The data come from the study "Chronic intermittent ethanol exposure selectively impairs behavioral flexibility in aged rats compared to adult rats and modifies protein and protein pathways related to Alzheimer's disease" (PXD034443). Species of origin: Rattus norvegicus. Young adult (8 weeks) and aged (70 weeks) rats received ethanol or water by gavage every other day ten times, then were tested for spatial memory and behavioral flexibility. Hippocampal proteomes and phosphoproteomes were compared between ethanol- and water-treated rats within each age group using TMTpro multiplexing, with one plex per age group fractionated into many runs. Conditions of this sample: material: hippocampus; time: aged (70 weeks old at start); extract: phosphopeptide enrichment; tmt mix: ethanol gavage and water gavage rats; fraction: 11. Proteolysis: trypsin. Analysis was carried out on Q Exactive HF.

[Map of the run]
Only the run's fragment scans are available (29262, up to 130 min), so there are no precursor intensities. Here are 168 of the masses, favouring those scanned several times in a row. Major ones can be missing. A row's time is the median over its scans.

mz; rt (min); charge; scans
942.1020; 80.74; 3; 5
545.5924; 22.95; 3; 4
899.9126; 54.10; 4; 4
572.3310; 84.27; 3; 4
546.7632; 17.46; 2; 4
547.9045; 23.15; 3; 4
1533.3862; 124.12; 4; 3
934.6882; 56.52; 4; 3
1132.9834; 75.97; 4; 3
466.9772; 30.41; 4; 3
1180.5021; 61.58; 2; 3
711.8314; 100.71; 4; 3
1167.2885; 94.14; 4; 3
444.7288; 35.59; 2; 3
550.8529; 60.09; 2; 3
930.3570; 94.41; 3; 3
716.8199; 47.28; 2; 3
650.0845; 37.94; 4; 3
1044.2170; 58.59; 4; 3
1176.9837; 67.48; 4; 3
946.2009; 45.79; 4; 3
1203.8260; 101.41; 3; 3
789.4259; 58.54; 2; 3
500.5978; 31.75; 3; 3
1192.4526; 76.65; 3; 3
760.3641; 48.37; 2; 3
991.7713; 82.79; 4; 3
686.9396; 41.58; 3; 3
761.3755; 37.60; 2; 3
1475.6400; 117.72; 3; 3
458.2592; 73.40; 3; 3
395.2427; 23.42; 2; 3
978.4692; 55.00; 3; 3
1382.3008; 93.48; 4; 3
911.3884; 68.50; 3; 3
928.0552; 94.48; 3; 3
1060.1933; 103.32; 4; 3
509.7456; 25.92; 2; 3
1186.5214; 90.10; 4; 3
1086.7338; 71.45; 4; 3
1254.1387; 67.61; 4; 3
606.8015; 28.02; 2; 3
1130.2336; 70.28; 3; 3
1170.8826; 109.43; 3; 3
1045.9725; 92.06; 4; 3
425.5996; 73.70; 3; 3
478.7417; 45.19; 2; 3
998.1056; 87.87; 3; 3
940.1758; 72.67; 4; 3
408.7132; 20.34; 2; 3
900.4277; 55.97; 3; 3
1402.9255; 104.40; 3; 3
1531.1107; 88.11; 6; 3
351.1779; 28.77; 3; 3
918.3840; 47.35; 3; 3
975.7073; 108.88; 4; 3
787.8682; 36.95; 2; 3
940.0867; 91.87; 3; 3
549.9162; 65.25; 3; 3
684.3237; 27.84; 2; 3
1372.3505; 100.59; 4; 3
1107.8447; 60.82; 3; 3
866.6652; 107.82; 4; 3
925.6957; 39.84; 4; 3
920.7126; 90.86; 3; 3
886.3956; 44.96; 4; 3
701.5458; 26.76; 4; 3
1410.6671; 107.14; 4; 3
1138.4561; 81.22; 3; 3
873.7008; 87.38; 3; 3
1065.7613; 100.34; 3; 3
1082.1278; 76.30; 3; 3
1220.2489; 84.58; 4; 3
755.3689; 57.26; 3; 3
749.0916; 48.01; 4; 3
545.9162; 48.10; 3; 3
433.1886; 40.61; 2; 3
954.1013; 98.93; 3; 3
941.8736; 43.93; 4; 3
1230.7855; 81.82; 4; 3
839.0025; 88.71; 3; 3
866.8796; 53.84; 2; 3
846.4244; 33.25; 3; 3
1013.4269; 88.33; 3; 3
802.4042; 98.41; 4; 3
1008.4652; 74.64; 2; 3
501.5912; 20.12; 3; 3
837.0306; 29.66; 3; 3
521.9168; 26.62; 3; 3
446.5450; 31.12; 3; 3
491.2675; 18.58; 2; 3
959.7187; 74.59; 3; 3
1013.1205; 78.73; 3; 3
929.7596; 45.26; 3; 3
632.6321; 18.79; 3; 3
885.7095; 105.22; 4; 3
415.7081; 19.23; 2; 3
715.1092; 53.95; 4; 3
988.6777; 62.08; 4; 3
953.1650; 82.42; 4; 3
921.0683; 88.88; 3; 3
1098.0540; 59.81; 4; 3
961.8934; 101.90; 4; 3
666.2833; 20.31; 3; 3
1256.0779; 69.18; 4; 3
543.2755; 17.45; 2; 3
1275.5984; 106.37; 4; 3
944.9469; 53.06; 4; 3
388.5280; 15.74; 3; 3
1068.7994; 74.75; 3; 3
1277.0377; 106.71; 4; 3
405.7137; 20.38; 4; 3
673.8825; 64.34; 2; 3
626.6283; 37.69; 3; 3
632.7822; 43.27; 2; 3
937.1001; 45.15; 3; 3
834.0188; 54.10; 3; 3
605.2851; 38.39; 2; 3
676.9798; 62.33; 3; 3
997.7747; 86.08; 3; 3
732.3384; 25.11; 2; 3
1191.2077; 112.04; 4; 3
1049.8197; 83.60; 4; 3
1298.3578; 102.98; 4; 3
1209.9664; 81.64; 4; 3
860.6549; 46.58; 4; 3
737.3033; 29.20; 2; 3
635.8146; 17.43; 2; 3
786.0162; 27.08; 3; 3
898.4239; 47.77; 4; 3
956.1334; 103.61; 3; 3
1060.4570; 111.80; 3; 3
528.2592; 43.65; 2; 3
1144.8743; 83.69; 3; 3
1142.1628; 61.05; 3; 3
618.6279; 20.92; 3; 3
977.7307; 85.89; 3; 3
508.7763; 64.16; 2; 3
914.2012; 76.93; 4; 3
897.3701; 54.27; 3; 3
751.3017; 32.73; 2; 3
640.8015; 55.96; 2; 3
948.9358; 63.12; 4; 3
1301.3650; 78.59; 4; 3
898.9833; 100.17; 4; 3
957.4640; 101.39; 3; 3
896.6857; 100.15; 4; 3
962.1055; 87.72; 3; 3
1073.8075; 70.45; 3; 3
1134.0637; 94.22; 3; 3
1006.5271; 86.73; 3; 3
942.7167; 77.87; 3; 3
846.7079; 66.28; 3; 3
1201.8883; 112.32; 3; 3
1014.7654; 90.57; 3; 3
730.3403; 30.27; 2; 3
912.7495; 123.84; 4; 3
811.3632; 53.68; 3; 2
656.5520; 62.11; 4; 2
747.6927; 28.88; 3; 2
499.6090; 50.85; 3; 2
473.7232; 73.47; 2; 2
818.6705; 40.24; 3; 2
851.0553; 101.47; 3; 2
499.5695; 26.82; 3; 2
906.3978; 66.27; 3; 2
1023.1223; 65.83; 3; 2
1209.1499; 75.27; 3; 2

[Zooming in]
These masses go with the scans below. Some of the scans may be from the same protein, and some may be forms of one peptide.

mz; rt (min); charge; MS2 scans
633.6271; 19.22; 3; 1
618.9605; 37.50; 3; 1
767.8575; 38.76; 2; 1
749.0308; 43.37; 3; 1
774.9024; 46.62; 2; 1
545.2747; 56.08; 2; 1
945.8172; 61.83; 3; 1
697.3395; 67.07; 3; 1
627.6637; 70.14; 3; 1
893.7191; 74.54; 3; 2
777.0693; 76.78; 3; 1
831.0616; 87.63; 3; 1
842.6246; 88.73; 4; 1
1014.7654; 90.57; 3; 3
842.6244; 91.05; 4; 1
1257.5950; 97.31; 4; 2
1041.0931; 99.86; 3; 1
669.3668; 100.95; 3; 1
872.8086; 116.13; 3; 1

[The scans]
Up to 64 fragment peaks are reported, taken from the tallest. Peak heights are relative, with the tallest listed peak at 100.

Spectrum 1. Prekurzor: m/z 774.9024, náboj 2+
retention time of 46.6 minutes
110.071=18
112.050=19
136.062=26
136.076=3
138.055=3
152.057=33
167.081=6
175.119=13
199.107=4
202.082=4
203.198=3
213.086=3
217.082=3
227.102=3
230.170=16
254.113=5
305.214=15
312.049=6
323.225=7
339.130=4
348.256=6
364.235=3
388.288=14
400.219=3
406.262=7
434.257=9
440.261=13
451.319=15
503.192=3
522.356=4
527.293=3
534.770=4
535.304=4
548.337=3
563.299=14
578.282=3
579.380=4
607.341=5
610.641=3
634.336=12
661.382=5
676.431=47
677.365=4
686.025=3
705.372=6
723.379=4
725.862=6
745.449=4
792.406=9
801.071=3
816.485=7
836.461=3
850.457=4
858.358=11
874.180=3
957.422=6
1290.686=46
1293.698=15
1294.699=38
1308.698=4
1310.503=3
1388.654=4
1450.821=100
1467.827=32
Plausible peptides:
  (+304.21)-EEAAS(+79.97)PGAK(+304.21) isolated at M+1 | 99%
Fragment annotation: cleaved tag (305.214); a1 (406.262); b1 (434.257); y1 (451.319); y2 (522.356); a2 (535.304); b2 (563.299); y3 (579.380); b3 (634.336); y4 (676.431); b4 (705.372); y5-H3PO4 (745.449); y6-H3PO4 (816.485)

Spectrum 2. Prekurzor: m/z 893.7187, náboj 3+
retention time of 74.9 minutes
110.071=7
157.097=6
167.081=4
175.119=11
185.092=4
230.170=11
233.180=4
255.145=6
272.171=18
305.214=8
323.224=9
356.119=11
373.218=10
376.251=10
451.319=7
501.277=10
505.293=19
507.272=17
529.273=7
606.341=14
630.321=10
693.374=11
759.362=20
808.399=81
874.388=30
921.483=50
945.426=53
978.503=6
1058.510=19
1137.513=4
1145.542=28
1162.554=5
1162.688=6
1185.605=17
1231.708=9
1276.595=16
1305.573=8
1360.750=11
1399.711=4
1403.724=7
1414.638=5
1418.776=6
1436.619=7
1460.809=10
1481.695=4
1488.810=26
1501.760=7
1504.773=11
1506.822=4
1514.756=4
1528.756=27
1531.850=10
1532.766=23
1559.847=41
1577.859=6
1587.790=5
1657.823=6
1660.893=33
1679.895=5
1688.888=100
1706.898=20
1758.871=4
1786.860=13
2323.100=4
Plausible peptides:
  (+304.21)-SDVSDIGS(+79.97)DNC(+57.02)SLADEEQTPR | 99%
Fragment annotation: y1 (175.119); y2-NH3 (255.145); y2 (272.171); cleaved tag (305.214); y3 (373.218); y4 (501.277); b2 (507.272); b3 (606.341); y5 (630.321); b4 (693.374); y6 (759.362); b5 (808.399); y7 (874.388); b6 (921.483); y8 (945.426); b7 (978.503); y9 (1058.510); y10 (1145.542); b9-H3PO4 (1162.554); b10-H3PO4 (1276.595); y11 (1305.573); b11-H3PO4 (1436.619)

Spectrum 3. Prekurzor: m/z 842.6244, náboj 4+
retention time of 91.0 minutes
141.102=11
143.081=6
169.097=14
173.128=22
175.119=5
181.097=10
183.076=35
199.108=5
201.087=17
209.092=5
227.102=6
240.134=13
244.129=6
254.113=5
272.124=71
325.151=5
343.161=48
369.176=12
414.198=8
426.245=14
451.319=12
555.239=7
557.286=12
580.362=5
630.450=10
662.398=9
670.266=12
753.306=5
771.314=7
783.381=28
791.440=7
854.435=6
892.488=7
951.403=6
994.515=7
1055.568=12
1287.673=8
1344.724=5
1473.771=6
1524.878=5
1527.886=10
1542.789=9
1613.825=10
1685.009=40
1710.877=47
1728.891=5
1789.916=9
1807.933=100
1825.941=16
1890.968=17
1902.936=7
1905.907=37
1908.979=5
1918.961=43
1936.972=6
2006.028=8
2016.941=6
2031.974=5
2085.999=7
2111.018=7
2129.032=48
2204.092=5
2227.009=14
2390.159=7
Plausible peptides:
  (+42.01)-SAAAAPAAEGEDT(+79.97)PTPPAS(+79.97)EK(+304.21)EPEMPGPR | 90%
  (+42.01)-SAAAAPAAEGEDTPT(+79.97)PPAS(+79.97)EK(+304.21)EPEMPGPR | 5%
Localization is not certain.
Fragment annotation for the leading candidate: internal-AP-CO (141.102); internal-AA (143.081); internal-AP (169.097); y1 (175.119); internal-PT-H2O (181.097); b2-H2O (183.076); internal-PT (199.108); b2 (201.087); internal-EP-H2O (209.092); internal-EP (227.102); internal-AAP (240.134); a3 (244.129); b3-H2O (254.113); b3 (272.124); b4-H2O (325.151); b4 (343.161); internal-PAAE (369.176); b5 (414.198); y4 (426.245); internal-PAAEGE (555.239); y5 (557.286); y7 (783.381); y9 (1344.724); y10 (1473.771); y11-H3PO4 (1542.789); y12-H3PO4 (1613.825); y13-H3PO4 (1710.877); y14-H3PO4 (1807.933); y14 (1905.907); y15-H3PO4 (1908.979); y16-H3PO4 (2006.028); y16-H2O (2085.999)

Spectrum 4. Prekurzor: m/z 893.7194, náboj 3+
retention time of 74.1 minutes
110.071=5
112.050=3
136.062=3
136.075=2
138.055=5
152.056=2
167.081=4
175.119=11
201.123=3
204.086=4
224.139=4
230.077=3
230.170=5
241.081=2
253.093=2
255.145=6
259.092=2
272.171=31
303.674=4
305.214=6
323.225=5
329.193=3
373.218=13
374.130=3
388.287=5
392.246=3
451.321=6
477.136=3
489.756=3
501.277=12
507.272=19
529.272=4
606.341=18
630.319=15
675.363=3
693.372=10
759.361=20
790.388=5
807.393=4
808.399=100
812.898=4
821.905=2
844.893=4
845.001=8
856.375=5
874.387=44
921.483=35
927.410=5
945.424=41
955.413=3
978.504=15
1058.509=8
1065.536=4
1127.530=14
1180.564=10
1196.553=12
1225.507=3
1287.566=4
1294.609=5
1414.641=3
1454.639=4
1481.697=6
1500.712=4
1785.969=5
Same precursor as scan 2. A modification may sit on another residue here, which would move the fragments between the two sites. The peaks in common include that scan's y2, y3, y4, y5, y6, y7, y8 and y9.
Plausible peptides:
  (+304.21)-SDVSDIGSDNC(+57.02)S(+79.97)LADEEQTPR | 99%
Fragment annotation: y1 (175.119); internal-DN (230.077); internal-EE-H2O (241.081); y2-NH3 (255.145); internal-EE (259.092); y2 (272.171); cleaved tag (305.214); y3 (373.218); internal-GSDN (374.130); b1 (392.246); internal-SDNC(+57.02) (477.136); y4 (501.277); b2 (507.272); b3 (606.341); y5 (630.319); b4-H2O (675.363); b4 (693.372); y6 (759.361); b5-H2O (790.388); b5 (808.399); y7-H2O (856.375); y7 (874.387); b6 (921.483); y8-H2O (927.410); y8 (945.424); b7 (978.504); y9 (1058.509); b8 (1065.536); y10-H3PO4 (1127.530); b9 (1180.564); y10 (1225.507); y11-H3PO4 (1287.566); b10 (1294.609); b11 (1454.639)

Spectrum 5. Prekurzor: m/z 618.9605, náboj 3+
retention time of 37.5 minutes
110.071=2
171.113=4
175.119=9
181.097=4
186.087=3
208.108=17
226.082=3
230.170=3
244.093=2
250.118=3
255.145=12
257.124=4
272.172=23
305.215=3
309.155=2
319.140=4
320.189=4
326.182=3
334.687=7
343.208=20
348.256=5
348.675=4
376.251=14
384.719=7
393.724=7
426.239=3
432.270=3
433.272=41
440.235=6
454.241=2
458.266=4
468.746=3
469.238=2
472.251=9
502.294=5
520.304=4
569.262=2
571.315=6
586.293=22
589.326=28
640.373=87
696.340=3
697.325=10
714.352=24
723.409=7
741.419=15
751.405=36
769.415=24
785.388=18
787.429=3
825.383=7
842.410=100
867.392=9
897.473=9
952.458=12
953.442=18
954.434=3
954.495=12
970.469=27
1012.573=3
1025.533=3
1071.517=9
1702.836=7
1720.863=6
Plausible peptides:
  (+304.21)-AGSS(+79.97)PTQGAQNEAPR | 98%
Fragment annotation: y1 (175.119); internal-QG (186.087); internal-NE-H2O (226.082); internal-NE (244.093); y2-NH3 (255.145); internal-QGA (257.124); y2 (272.172); cleaved tag (305.215); y3-NH3 (326.182); y3 (343.208); a1 (348.256); y6-H2O++ (348.675); b1 (376.251); b2 (433.272); y4-H2O (454.241); y4 (472.251); b3-H2O (502.294); b3 (520.304); y5-NH3 (569.262); y5 (586.293); b4-H3PO4 (589.326); y6-H2O (696.340); y6-NH3 (697.325); y6 (714.352); y7 (785.388); b6-H3PO4 (787.429); y8-NH3 (825.383); y8 (842.410); b6-H2O (867.392); y9-H2O (952.458); y9-NH3 (953.442); y9 (970.469); y10 (1071.517)

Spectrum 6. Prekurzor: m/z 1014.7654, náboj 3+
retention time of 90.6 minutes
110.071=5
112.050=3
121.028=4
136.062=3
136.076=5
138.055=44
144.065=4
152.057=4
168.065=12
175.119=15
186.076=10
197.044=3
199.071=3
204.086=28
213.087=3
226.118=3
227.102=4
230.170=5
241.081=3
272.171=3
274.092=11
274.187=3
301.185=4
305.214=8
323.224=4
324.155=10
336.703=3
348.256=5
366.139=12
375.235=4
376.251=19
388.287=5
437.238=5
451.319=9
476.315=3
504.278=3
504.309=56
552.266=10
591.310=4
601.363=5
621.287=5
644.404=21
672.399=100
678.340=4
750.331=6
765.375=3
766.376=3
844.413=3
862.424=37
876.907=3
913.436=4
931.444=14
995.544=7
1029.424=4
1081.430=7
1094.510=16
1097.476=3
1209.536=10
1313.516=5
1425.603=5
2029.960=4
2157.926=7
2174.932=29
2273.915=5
Plausible peptides:
  (+304.21)-AQPAPPELN(+0.98)S(+79.97)ESEDYS(+79.97)PSSSETVR | 80%
  (+304.21)-AQPAPPELNS(+79.97)ESEDYS(+79.97)PSSSETVR isolated at M+1 | 10%
Either deamidation, or the instrument picked a heavier isotope.
Fragment annotation for the leading candidate: immonium Y (136.076); y1 (175.119); internal-QP (226.118); internal-PE (227.102); y2 (274.187); cleaved tag (305.214); internal-PPE (324.155); a1 (348.256); y3 (375.235); b1 (376.251); internal-PPEL (437.238); a2 (476.315); y4 (504.278); b2 (504.309); internal-PPELN(+0.98) (552.266); y5 (591.310); b3 (601.363); a4 (644.404); b4 (672.399); y6 (678.340); y7 (765.375); y8-H2O (844.413); y8 (862.424); y9-H3PO4 (931.444); b7 (995.544); y9 (1029.424); y10-H3PO4 (1094.510); y11-H3PO4 (1209.536); y13-H3PO4 (1425.603)

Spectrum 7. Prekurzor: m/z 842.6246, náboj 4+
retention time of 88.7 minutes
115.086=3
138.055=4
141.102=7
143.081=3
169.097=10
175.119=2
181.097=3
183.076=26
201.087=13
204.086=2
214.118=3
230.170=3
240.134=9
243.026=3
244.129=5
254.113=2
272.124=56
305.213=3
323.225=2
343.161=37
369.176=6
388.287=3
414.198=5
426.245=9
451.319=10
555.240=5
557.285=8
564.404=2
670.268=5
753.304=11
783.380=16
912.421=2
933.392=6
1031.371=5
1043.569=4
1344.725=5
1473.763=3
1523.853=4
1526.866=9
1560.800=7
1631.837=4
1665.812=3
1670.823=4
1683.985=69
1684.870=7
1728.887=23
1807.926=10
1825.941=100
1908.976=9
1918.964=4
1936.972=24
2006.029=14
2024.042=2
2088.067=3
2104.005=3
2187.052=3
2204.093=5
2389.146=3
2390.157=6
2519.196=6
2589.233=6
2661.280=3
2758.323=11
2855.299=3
The same precursor as scan 3, but 2 min earlier. A modification may sit on another residue here, which would move the fragments between the two sites. Shared peaks include scan 3's b4, b5, y1, y4, y5, y7, y9 and y10.
Plausible peptides:
  (+42.01)-SAAAAPAAEGEDT(+79.97)PT(+79.97)PPASEK(+304.21)EPEMPGPR | 99%
Fragment annotation: internal-AA-CO (115.086); internal-AP-CO (141.102); internal-AA (143.081); internal-AP (169.097); y1 (175.119); b2-H2O (183.076); b2 (201.087); internal-AAA (214.118); internal-AAP (240.134); a3 (244.129); b3-H2O (254.113); b3 (272.124); cleaved tag (305.213); b4 (343.161); internal-PAAE (369.176); b5 (414.198); y4 (426.245); internal-PAAEGE (555.240); y5 (557.285); y7 (783.380); y8 (912.421); y9 (1344.725); y10 (1473.763); y11 (1560.800); y12 (1631.837); y13 (1728.887); y14-H2O (1807.926); y14 (1825.941); y15-H3PO4 (1908.976); y16-H3PO4 (2006.029); y16 (2104.005); y17-H3PO4 (2187.052)

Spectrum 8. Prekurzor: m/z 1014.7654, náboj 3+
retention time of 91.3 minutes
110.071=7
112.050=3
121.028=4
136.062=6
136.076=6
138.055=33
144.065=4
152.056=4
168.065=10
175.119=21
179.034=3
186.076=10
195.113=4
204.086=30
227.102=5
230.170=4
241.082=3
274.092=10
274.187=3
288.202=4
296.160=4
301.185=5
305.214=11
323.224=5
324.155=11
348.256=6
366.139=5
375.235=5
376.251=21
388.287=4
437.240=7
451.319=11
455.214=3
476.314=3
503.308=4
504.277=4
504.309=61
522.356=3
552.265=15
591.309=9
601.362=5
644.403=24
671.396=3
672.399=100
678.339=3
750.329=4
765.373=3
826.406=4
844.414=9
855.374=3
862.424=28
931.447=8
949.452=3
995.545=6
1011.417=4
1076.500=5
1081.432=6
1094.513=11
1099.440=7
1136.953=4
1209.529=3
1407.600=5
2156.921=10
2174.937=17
Plausible peptides:
  (+304.21)-AQPAPPELNS(+79.97)ESEDYS(+79.97)PSSSETVR isolated at M+1 | 50%
  (+304.21)-AQPAPPELNSES(+79.97)EDYS(+79.97)PSSSETVR isolated at M+1 | 45%
Localization is not certain.
Fragment annotation for the leading candidate: immonium Y (136.076); y1 (175.119); internal-PP (195.113); internal-PE (227.102); y2 (274.187); y5++ (296.160); cleaved tag (305.214); internal-PPE (324.155); a1 (348.256); y3 (375.235); b1 (376.251); internal-PPEL (437.240); a2 (476.314); y4 (504.277); b2 (504.309); y5 (591.309); b3 (601.362); a4 (644.403); b4 (672.399); y6 (678.339); y7 (765.373); y8-H2O (844.414); y8 (862.424); y9-H3PO4 (931.447); b7 (995.545); y9-H2O (1011.417); y10-H3PO4 (1094.513); y11-H3PO4 (1209.529)

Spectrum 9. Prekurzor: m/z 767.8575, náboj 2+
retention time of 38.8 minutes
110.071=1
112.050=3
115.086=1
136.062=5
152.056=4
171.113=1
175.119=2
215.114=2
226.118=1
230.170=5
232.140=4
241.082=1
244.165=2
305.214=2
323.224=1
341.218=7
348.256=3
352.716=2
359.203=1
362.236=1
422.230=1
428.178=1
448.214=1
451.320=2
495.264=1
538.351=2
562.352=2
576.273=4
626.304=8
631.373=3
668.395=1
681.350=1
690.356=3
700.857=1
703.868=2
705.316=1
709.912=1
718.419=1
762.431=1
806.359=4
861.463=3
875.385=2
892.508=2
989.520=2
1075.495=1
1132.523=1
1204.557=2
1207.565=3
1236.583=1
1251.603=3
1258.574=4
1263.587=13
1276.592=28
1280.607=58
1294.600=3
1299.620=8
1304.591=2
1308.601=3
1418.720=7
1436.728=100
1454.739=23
Plausible peptides:
  (+304.21)-GSLS(+79.97)TEQSERG | 85%
Fragment annotation: y2-NH3 (215.114); y2 (232.140); cleaved tag (305.214); b1 (362.236); y4 (448.214); b3 (562.352); y5 (576.273); b4-H3PO4 (631.373); b10-H3PO4++ (681.350); y6 (705.316); y7 (806.359); b6-H3PO4 (861.463); y8-H3PO4 (875.385); b7-H3PO4 (989.520); y10-H3PO4 (1075.495)

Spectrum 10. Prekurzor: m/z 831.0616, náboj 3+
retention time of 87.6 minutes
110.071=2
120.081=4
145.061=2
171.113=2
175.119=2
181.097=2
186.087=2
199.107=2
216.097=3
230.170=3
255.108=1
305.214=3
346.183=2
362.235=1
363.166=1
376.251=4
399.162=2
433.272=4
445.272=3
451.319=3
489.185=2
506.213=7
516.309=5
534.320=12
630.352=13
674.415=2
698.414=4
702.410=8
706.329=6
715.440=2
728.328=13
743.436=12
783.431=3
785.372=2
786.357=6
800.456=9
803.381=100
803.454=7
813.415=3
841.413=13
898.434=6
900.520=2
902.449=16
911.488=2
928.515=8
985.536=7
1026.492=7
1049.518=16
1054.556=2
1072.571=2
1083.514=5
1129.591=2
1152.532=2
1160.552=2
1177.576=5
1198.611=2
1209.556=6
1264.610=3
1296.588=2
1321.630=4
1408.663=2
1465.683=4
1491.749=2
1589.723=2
Plausible peptides:
  (+304.21)-AS(+79.97)ANLGQGSGSQFVPTVC(+57.02)NGR | 99%
Fragment annotation: immonium F (120.081); internal-GS (145.061); internal-LG (171.113); y1 (175.119); internal-PT-H2O (181.097); internal-AN (186.087); internal-PT (199.107); internal-SQ (216.097); cleaved tag (305.214); y3 (346.183); internal-SQF (363.166); b1 (376.251); b2-H3PO4 (445.272); y4-NH3 (489.185); y4 (506.213); b3-H3PO4 (516.309); b4-H3PO4 (630.352); y6 (706.329); b4 (728.328); b5-H3PO4 (743.436); y7-H2O (785.372); y7-NH3 (786.357); b6-H3PO4 (800.456); y7 (803.381); a5 (813.415); b5 (841.413); b6 (898.434); y8 (902.449); b7-H3PO4 (928.515); b8-H3PO4 (985.536); b7 (1026.492); y9 (1049.518); b9-H3PO4 (1072.571); b8 (1083.514); b10-H3PO4 (1129.591); b9-H2O (1152.532); y10-NH3 (1160.552); y10 (1177.576); b10-H2O (1209.556); y11 (1264.610); b11-H2O (1296.588); y12 (1321.630); y13 (1408.663); y14 (1465.683); b13-H3PO4 (1491.749); b13 (1589.723)

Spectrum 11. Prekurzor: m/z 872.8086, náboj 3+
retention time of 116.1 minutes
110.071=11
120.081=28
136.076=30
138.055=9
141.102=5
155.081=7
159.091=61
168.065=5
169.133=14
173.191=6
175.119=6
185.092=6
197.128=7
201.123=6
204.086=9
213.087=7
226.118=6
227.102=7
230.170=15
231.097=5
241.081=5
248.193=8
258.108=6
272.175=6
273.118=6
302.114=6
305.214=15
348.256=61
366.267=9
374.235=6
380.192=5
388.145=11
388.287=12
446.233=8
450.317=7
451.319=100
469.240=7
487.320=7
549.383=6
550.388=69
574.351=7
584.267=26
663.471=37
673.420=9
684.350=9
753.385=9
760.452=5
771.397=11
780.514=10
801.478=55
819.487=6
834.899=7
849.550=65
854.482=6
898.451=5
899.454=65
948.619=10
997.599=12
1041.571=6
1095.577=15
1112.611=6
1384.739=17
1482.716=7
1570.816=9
Plausible peptides:
  (+304.21)-S(+79.97)LSVQPVSNADWVWLVK(+304.21) | 90%
  (+304.21)-SLS(+79.97)VQPVSNADWVWLVK(+304.21) | 10%
Localization is not certain.
Fragment annotation for the leading candidate: immonium W (159.091); internal-PV-CO (169.133); internal-PV (197.128); internal-LS (201.123); internal-QP (226.118); internal-SNA (273.118); internal-DW (302.114); cleaved tag (305.214); internal-SNAD (388.145); y1 (451.319); internal-PVSNA (469.240); b2-H3PO4 (487.320); y2 (550.388); b3-H3PO4 (574.351); internal-PVSNAD (584.267); y3 (663.471); b4-H3PO4 (673.420); b4-H2O (753.385); b4 (771.397); b5-H3PO4 (801.478); y4 (849.550); b5 (899.454); y5 (948.619); b7-H3PO4 (997.599); b7 (1095.577); b11-H3PO4 (1384.739); b11 (1482.716); b12-H3PO4 (1570.816)

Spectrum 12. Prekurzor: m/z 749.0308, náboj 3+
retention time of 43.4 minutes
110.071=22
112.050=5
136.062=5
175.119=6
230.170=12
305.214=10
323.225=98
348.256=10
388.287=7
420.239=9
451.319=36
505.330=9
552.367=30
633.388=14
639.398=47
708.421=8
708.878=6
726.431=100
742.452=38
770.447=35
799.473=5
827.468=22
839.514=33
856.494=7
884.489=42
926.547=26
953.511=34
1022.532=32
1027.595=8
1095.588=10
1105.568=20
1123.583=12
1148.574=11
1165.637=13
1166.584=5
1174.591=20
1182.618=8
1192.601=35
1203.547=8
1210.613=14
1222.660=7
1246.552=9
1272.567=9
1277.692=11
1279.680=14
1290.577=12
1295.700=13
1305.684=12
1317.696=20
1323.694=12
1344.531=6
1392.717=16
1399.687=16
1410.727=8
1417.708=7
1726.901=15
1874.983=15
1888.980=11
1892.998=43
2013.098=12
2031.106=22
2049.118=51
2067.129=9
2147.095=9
Plausible peptides:
  (+304.21)-ISQHGGS(+79.97)S(+79.97)TSLSSTK(+304.21) | 90%
Fragment annotation: immonium H (110.071); cleaved tag (305.214); y1 (451.319); b2 (505.330); y2 (552.367); b3 (633.388); y3 (639.398); y4-H2O (708.421); y4 (726.431); a4 (742.452); b4 (770.447); a5 (799.473); b5 (827.468); y5 (839.514); a6 (856.494); b6 (884.489); y6 (926.547); b7-H3PO4 (953.511); y7 (1027.595)

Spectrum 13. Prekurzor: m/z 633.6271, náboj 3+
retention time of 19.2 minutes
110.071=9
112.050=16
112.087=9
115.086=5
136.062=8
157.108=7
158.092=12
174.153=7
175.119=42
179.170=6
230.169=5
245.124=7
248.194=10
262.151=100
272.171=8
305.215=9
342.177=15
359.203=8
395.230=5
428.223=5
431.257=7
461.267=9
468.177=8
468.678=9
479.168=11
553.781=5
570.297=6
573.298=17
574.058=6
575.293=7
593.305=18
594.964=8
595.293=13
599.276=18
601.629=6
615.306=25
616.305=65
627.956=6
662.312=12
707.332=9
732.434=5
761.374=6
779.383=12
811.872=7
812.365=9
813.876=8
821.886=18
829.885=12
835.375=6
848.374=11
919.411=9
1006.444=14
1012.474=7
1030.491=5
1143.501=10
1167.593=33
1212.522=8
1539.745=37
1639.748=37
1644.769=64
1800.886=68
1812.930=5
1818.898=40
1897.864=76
Plausible peptides:
  (+304.21)-QRS(+79.97)HSAGEVGEDSR | 95%
Fragment annotation: immonium H (110.071); immonium R-NH3 (112.087); y1-H2O (157.108); y1-NH3 (158.092); y1 (175.119); y2-NH3 (245.124); y2 (262.151); cleaved tag (305.215); b8-H3PO4++ (570.297); precursor-NH3+++ (627.956); y6 (662.312); y8 (848.374); y9 (919.411); y10 (1006.444); y11 (1143.501); y12-H3PO4 (1212.522); b12-H3PO4 (1539.745)

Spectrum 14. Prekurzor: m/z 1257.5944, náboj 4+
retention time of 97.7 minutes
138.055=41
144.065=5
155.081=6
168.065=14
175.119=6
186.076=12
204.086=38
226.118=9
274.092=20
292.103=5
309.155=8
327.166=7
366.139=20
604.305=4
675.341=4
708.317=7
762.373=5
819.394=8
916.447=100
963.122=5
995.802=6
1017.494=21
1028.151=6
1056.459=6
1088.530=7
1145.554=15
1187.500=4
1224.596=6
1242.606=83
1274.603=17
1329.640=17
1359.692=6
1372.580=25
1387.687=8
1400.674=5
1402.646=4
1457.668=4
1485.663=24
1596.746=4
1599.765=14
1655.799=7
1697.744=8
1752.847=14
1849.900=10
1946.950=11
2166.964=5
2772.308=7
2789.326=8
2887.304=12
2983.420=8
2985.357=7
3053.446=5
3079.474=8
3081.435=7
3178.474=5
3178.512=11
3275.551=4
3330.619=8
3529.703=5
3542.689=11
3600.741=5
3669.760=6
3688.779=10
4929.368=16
Plausible peptides: no confident match

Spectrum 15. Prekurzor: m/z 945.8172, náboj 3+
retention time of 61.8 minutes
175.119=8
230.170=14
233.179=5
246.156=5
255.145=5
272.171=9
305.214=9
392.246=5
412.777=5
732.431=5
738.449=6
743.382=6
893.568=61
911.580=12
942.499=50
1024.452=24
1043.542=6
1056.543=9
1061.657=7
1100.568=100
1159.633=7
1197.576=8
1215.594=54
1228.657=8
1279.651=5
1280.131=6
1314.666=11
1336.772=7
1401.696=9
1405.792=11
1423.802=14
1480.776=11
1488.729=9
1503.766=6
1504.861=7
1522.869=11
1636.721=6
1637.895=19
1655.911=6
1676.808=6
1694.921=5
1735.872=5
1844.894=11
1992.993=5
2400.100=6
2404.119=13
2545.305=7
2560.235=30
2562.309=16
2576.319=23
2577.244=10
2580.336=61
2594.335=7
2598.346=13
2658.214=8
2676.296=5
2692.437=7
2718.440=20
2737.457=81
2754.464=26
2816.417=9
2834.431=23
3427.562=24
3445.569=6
Plausible peptides:
  (+304.21)-SK(+304.21)SPAST(+79.97)SSVN(+0.98)GTPGSQLSTPR | 90%
Fragment annotation: y1 (175.119); y2-NH3 (255.145); y2 (272.171); cleaved tag (305.214); b1 (392.246); b2++ (412.777); b3-H2O (893.568); b3 (911.580); y9 (942.499); y10 (1043.542); b5-H2O (1061.657); y11 (1100.568); y12-H2O (1197.576); y12 (1215.594); y13 (1314.666); b8-H3PO4 (1336.772); y14 (1401.696); b9-H3PO4 (1423.802); y15 (1488.729); b9-H2O (1503.766); b10-H3PO4 (1522.869); b11-H3PO4 (1637.895); b12-H3PO4 (1694.921); b11 (1735.872)

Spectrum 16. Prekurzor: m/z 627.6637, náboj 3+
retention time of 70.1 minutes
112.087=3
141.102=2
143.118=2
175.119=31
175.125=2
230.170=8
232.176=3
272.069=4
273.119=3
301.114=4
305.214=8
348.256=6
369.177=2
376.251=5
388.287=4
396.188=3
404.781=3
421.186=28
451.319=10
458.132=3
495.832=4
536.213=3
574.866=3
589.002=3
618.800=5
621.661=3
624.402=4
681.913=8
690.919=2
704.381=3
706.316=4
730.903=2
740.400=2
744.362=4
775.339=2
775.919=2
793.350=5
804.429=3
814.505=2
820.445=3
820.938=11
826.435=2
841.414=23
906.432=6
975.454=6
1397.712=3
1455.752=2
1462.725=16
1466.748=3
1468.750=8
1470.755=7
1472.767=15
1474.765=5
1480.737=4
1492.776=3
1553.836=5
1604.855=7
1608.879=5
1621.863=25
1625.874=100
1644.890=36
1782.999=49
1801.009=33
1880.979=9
Plausible peptides:
  (+304.21)-AK(+304.21)S(+79.97)LSAVDMDR | 99%
Fragment annotation: immonium R-NH3 (112.087); y1 (175.119); y2-NH3 (273.119); cleaved tag (305.214); a1 (348.256); b1 (376.251); b2++ (404.781); y3 (421.186); b4-H3PO4++ (495.832); y4 (536.213); b6-H3PO4++ (574.866); precursor-H2O+++ (621.661); b7-H3PO4++ (624.402); b8-H3PO4++ (681.913); y10-H3PO4++ (704.381); y6 (706.316); b8++ (730.903); y10-H2O++ (744.362); y7-H2O (775.339); y7 (793.350); y8 (906.432); y9-H3PO4 (975.454); b10-H3PO4 (1608.879); precursor (1880.979)

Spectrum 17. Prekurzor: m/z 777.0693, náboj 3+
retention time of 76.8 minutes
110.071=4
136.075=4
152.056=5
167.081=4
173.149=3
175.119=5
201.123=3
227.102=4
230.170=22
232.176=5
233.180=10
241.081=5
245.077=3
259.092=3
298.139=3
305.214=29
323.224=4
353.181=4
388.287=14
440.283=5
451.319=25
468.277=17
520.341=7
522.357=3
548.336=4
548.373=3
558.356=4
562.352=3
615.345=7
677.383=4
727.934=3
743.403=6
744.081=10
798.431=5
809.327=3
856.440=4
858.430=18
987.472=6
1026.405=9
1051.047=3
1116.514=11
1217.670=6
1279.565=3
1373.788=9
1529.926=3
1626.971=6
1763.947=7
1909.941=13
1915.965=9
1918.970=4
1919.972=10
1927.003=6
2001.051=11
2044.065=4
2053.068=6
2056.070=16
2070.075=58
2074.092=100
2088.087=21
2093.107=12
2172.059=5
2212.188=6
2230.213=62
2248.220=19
Plausible peptides:
  (+304.21)-YFQDEEYK(+304.21)S(+79.97)K(+304.21) | 99%
Fragment annotation: immonium Y (136.075); cleaved tag (305.214); a1 (440.283); y1 (451.319); b1 (468.277); y2-H3PO4 (520.341); y4-H3PO4++ (558.356); b2 (615.345); b3 (743.403); b8++ (856.440); b4 (858.430); b5 (987.472); b6 (1116.514); y6-H3PO4 (1373.788); y9-H3PO4 (1763.947)

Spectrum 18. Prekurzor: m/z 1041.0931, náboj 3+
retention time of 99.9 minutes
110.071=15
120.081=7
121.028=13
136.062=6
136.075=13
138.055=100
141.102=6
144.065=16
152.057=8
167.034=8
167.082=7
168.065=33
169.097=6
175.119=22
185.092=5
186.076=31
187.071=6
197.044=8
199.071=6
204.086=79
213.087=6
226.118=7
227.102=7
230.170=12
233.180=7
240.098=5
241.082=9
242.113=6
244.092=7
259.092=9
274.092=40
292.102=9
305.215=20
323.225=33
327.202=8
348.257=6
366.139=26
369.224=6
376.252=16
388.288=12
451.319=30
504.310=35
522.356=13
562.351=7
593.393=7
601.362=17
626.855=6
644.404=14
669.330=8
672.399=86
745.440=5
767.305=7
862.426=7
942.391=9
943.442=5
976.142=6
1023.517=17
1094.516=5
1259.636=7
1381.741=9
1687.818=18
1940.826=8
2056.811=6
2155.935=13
Plausible peptides:
  (+304.21)-AQPAPPELNS(+79.97)ES(+79.97)EDYS(+79.97)PSSSETVR | 50%
Fragment annotation: immonium Y (136.075); y1 (175.119); cleaved tag (305.215); a1 (348.257); b1 (376.252); b2 (504.310); b3 (601.362); a4 (644.404); b4 (672.399); y8 (862.426); y10-H3PO4 (1094.516)

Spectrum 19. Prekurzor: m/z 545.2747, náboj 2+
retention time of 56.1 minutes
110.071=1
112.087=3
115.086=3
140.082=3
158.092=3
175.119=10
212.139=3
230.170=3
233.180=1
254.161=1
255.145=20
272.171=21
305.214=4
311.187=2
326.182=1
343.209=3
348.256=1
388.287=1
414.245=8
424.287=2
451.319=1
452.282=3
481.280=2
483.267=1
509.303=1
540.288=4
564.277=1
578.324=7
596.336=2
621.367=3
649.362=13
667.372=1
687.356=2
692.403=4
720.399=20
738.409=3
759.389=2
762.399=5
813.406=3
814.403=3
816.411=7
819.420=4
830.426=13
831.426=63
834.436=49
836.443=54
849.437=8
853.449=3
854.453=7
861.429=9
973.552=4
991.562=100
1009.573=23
Plausible peptides:
  (+304.21)-FGS(+79.97)AAPR | 99%
Fragment annotation: immonium R-NH3 (112.087); y1-NH3 (158.092); y1 (175.119); y2-H2O (254.161); y2-NH3 (255.145); y2 (272.171); cleaved tag (305.214); y3-NH3 (326.182); y3 (343.209); y4 (414.245); a1 (424.287); b1 (452.282); y5-H3PO4 (483.267); b2 (509.303); y6-H3PO4 (540.288); b3-H3PO4 (578.324); b4-H3PO4 (649.362); b5-H3PO4 (720.399)

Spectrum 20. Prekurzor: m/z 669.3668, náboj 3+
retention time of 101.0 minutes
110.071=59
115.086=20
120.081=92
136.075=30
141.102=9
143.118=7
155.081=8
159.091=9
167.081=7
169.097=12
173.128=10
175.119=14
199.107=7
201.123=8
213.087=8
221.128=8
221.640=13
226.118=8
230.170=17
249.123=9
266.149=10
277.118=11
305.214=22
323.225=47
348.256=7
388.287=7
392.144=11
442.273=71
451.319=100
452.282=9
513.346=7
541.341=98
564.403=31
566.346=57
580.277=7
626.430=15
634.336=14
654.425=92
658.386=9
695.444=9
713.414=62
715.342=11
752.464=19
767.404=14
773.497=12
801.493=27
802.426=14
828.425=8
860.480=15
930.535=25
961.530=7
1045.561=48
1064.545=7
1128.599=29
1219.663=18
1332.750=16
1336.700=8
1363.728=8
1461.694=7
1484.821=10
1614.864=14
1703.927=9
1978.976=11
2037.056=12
Plausible peptides:
  (+304.21)-HVLFEDTFFDK(+304.21) | 99%
Fragment annotation: immonium H (110.071); immonium F (120.081); internal-TF-CO (221.128); b1++ (221.640); internal-TF (249.123); internal-FE (277.118); cleaved tag (305.214); internal-FED (392.144); b1 (442.273); y1 (451.319); a2 (513.346); b2 (541.341); y2 (566.346); a3 (626.430); b3 (654.425); y3 (713.414); a4 (773.497); b4 (801.493); y4 (860.480); b5 (930.535); y5 (961.530); b6 (1045.561); b7-H2O (1128.599)

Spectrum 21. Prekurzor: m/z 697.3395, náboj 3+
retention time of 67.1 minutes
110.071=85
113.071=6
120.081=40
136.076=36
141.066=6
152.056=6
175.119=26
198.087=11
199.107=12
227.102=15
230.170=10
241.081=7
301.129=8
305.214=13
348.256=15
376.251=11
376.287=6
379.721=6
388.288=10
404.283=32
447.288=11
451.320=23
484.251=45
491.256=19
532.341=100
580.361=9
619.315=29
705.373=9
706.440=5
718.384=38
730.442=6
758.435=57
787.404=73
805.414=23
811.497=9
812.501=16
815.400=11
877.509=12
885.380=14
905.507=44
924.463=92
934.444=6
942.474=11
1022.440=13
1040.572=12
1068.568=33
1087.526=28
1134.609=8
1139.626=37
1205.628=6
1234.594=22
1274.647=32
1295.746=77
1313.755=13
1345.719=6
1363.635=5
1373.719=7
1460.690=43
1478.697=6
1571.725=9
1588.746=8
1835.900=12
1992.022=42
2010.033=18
Plausible peptides:
  (+304.21)-VQPEFYHS(+79.97)VQGASTR | 99%
Fragment annotation: immonium H (110.071); immonium F (120.081); immonium Y (136.076); y1 (175.119); internal-PE-CO (199.107); internal-PE (227.102); internal-YH (301.129); cleaved tag (305.214); a1 (376.287); b1 (404.283); y5 (491.256); b2 (532.341); y6 (619.315); y7 (718.384); a4 (730.442); b4 (758.435); y8-H3PO4 (787.404); a5 (877.509); y8 (885.380); b5 (905.507); y9-H3PO4 (924.463); y9 (1022.440); a6 (1040.572); b6 (1068.568); y10-H3PO4 (1087.526); b7 (1205.628); y11-H3PO4 (1234.594); b8-H3PO4 (1274.647); y12-H3PO4 (1363.635); b9-H3PO4 (1373.719); y13-H3PO4 (1460.690); y14-H3PO4 (1588.746)

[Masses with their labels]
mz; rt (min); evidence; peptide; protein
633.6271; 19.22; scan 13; (+304.21)-QRS(+79.97)HSAGEVGEDSR; Hecw2
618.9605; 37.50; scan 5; (+304.21)-AGSS(+79.97)PTQGAQNEAPR; Tcf20
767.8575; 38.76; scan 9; (+304.21)-GSLS(+79.97)TEQSERG; Tcf20
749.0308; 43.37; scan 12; (+304.21)-ISQHGGS(+79.97)S(+79.97)TSLSSTK(+304.21); Dclk1
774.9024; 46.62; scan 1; (+304.21)-EEAAS(+79.97)PGAK(+304.21) isolated at M+1; Tcf20
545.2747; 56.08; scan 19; (+304.21)-FGS(+79.97)AAPR; Grm2
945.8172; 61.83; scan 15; (+304.21)-SK(+304.21)SPAST(+79.97)SSVN(+0.98)GTPGSQLSTPR; Dclk1
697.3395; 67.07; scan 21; (+304.21)-VQPEFYHS(+79.97)VQGASTR; Dst
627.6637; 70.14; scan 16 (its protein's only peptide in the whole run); (+304.21)-AK(+304.21)S(+79.97)LSAVDMDR; Fgd6 (rests on one peptide)
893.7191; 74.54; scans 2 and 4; (+304.21)-SDVSDIGSDNC(+57.02)S(+79.97)LADEEQTPR; Arfgef3
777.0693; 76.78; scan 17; (+304.21)-YFQDEEYK(+304.21)S(+79.97)K(+304.21); Sv2b
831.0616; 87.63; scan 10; (+304.21)-AS(+79.97)ANLGQGSGSQFVPTVC(+57.02)NGR; Grm2
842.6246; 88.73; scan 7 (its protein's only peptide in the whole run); (+42.01)-SAAAAPAAEGEDT(+79.97)PT(+79.97)PPASEK(+304.21)EPEMPGPR; Dek (rests on one peptide)
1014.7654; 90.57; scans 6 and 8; (+304.21)-AQPAPPELN(+0.98)S(+79.97)ESEDYS(+79.97)PSSSETVR (uncertain); Dclk1
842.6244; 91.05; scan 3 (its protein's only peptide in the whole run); (+42.01)-SAAAAPAAEGEDT(+79.97)PTPPAS(+79.97)EK(+304.21)EPEMPGPR (site uncertain); Dek (rests on one peptide)
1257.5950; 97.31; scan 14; unassigned; -
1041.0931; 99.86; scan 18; (+304.21)-AQPAPPELNS(+79.97)ES(+79.97)EDYS(+79.97)PSSSETVR (uncertain); Dclk1, if the peptide is right
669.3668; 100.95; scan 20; (+304.21)-HVLFEDTFFDK(+304.21); Sv2b
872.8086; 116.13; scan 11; (+304.21)-S(+79.97)LSVQPVSNADWVWLVK(+304.21) (site uncertain); Arfgef3

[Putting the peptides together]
- Scans 1, 5 and 9: 3 peptides of Transcription factor 20 (Tcf20, A0A8I5YBI4). These scans cover residues 589-603, 612-620 and 1982-1992 of its 1992 residues.
- Scans 2, 4 and 11: 2 peptides of ARFGEF family member 3 (Arfgef3, A0A8I5ZMK5). These scans cover residues 621-641 and 1882-1898 of its 2171 residues.
- Scans 6, 8, 12 and 15: 3 peptides of Serine/threonine-protein kinase DCLK1 (Dclk1, A0A8I5ZWQ8). These scans cover residues 305-326, 346-360 and 727-750 of its 756 residues. Scan 18 may belong here too.
- Scans 10 and 19: 2 peptides of Metabotropic glutamate receptor 2 (Grm2, P31421). These scans cover residues 835-862 of its 872 residues.
- Scans 17 and 20: 2 peptides of Synaptic vesicle glycoprotein 2B (Sv2b, Q63564). These scans cover residues 417-426 and 466-476 of its 683 residues.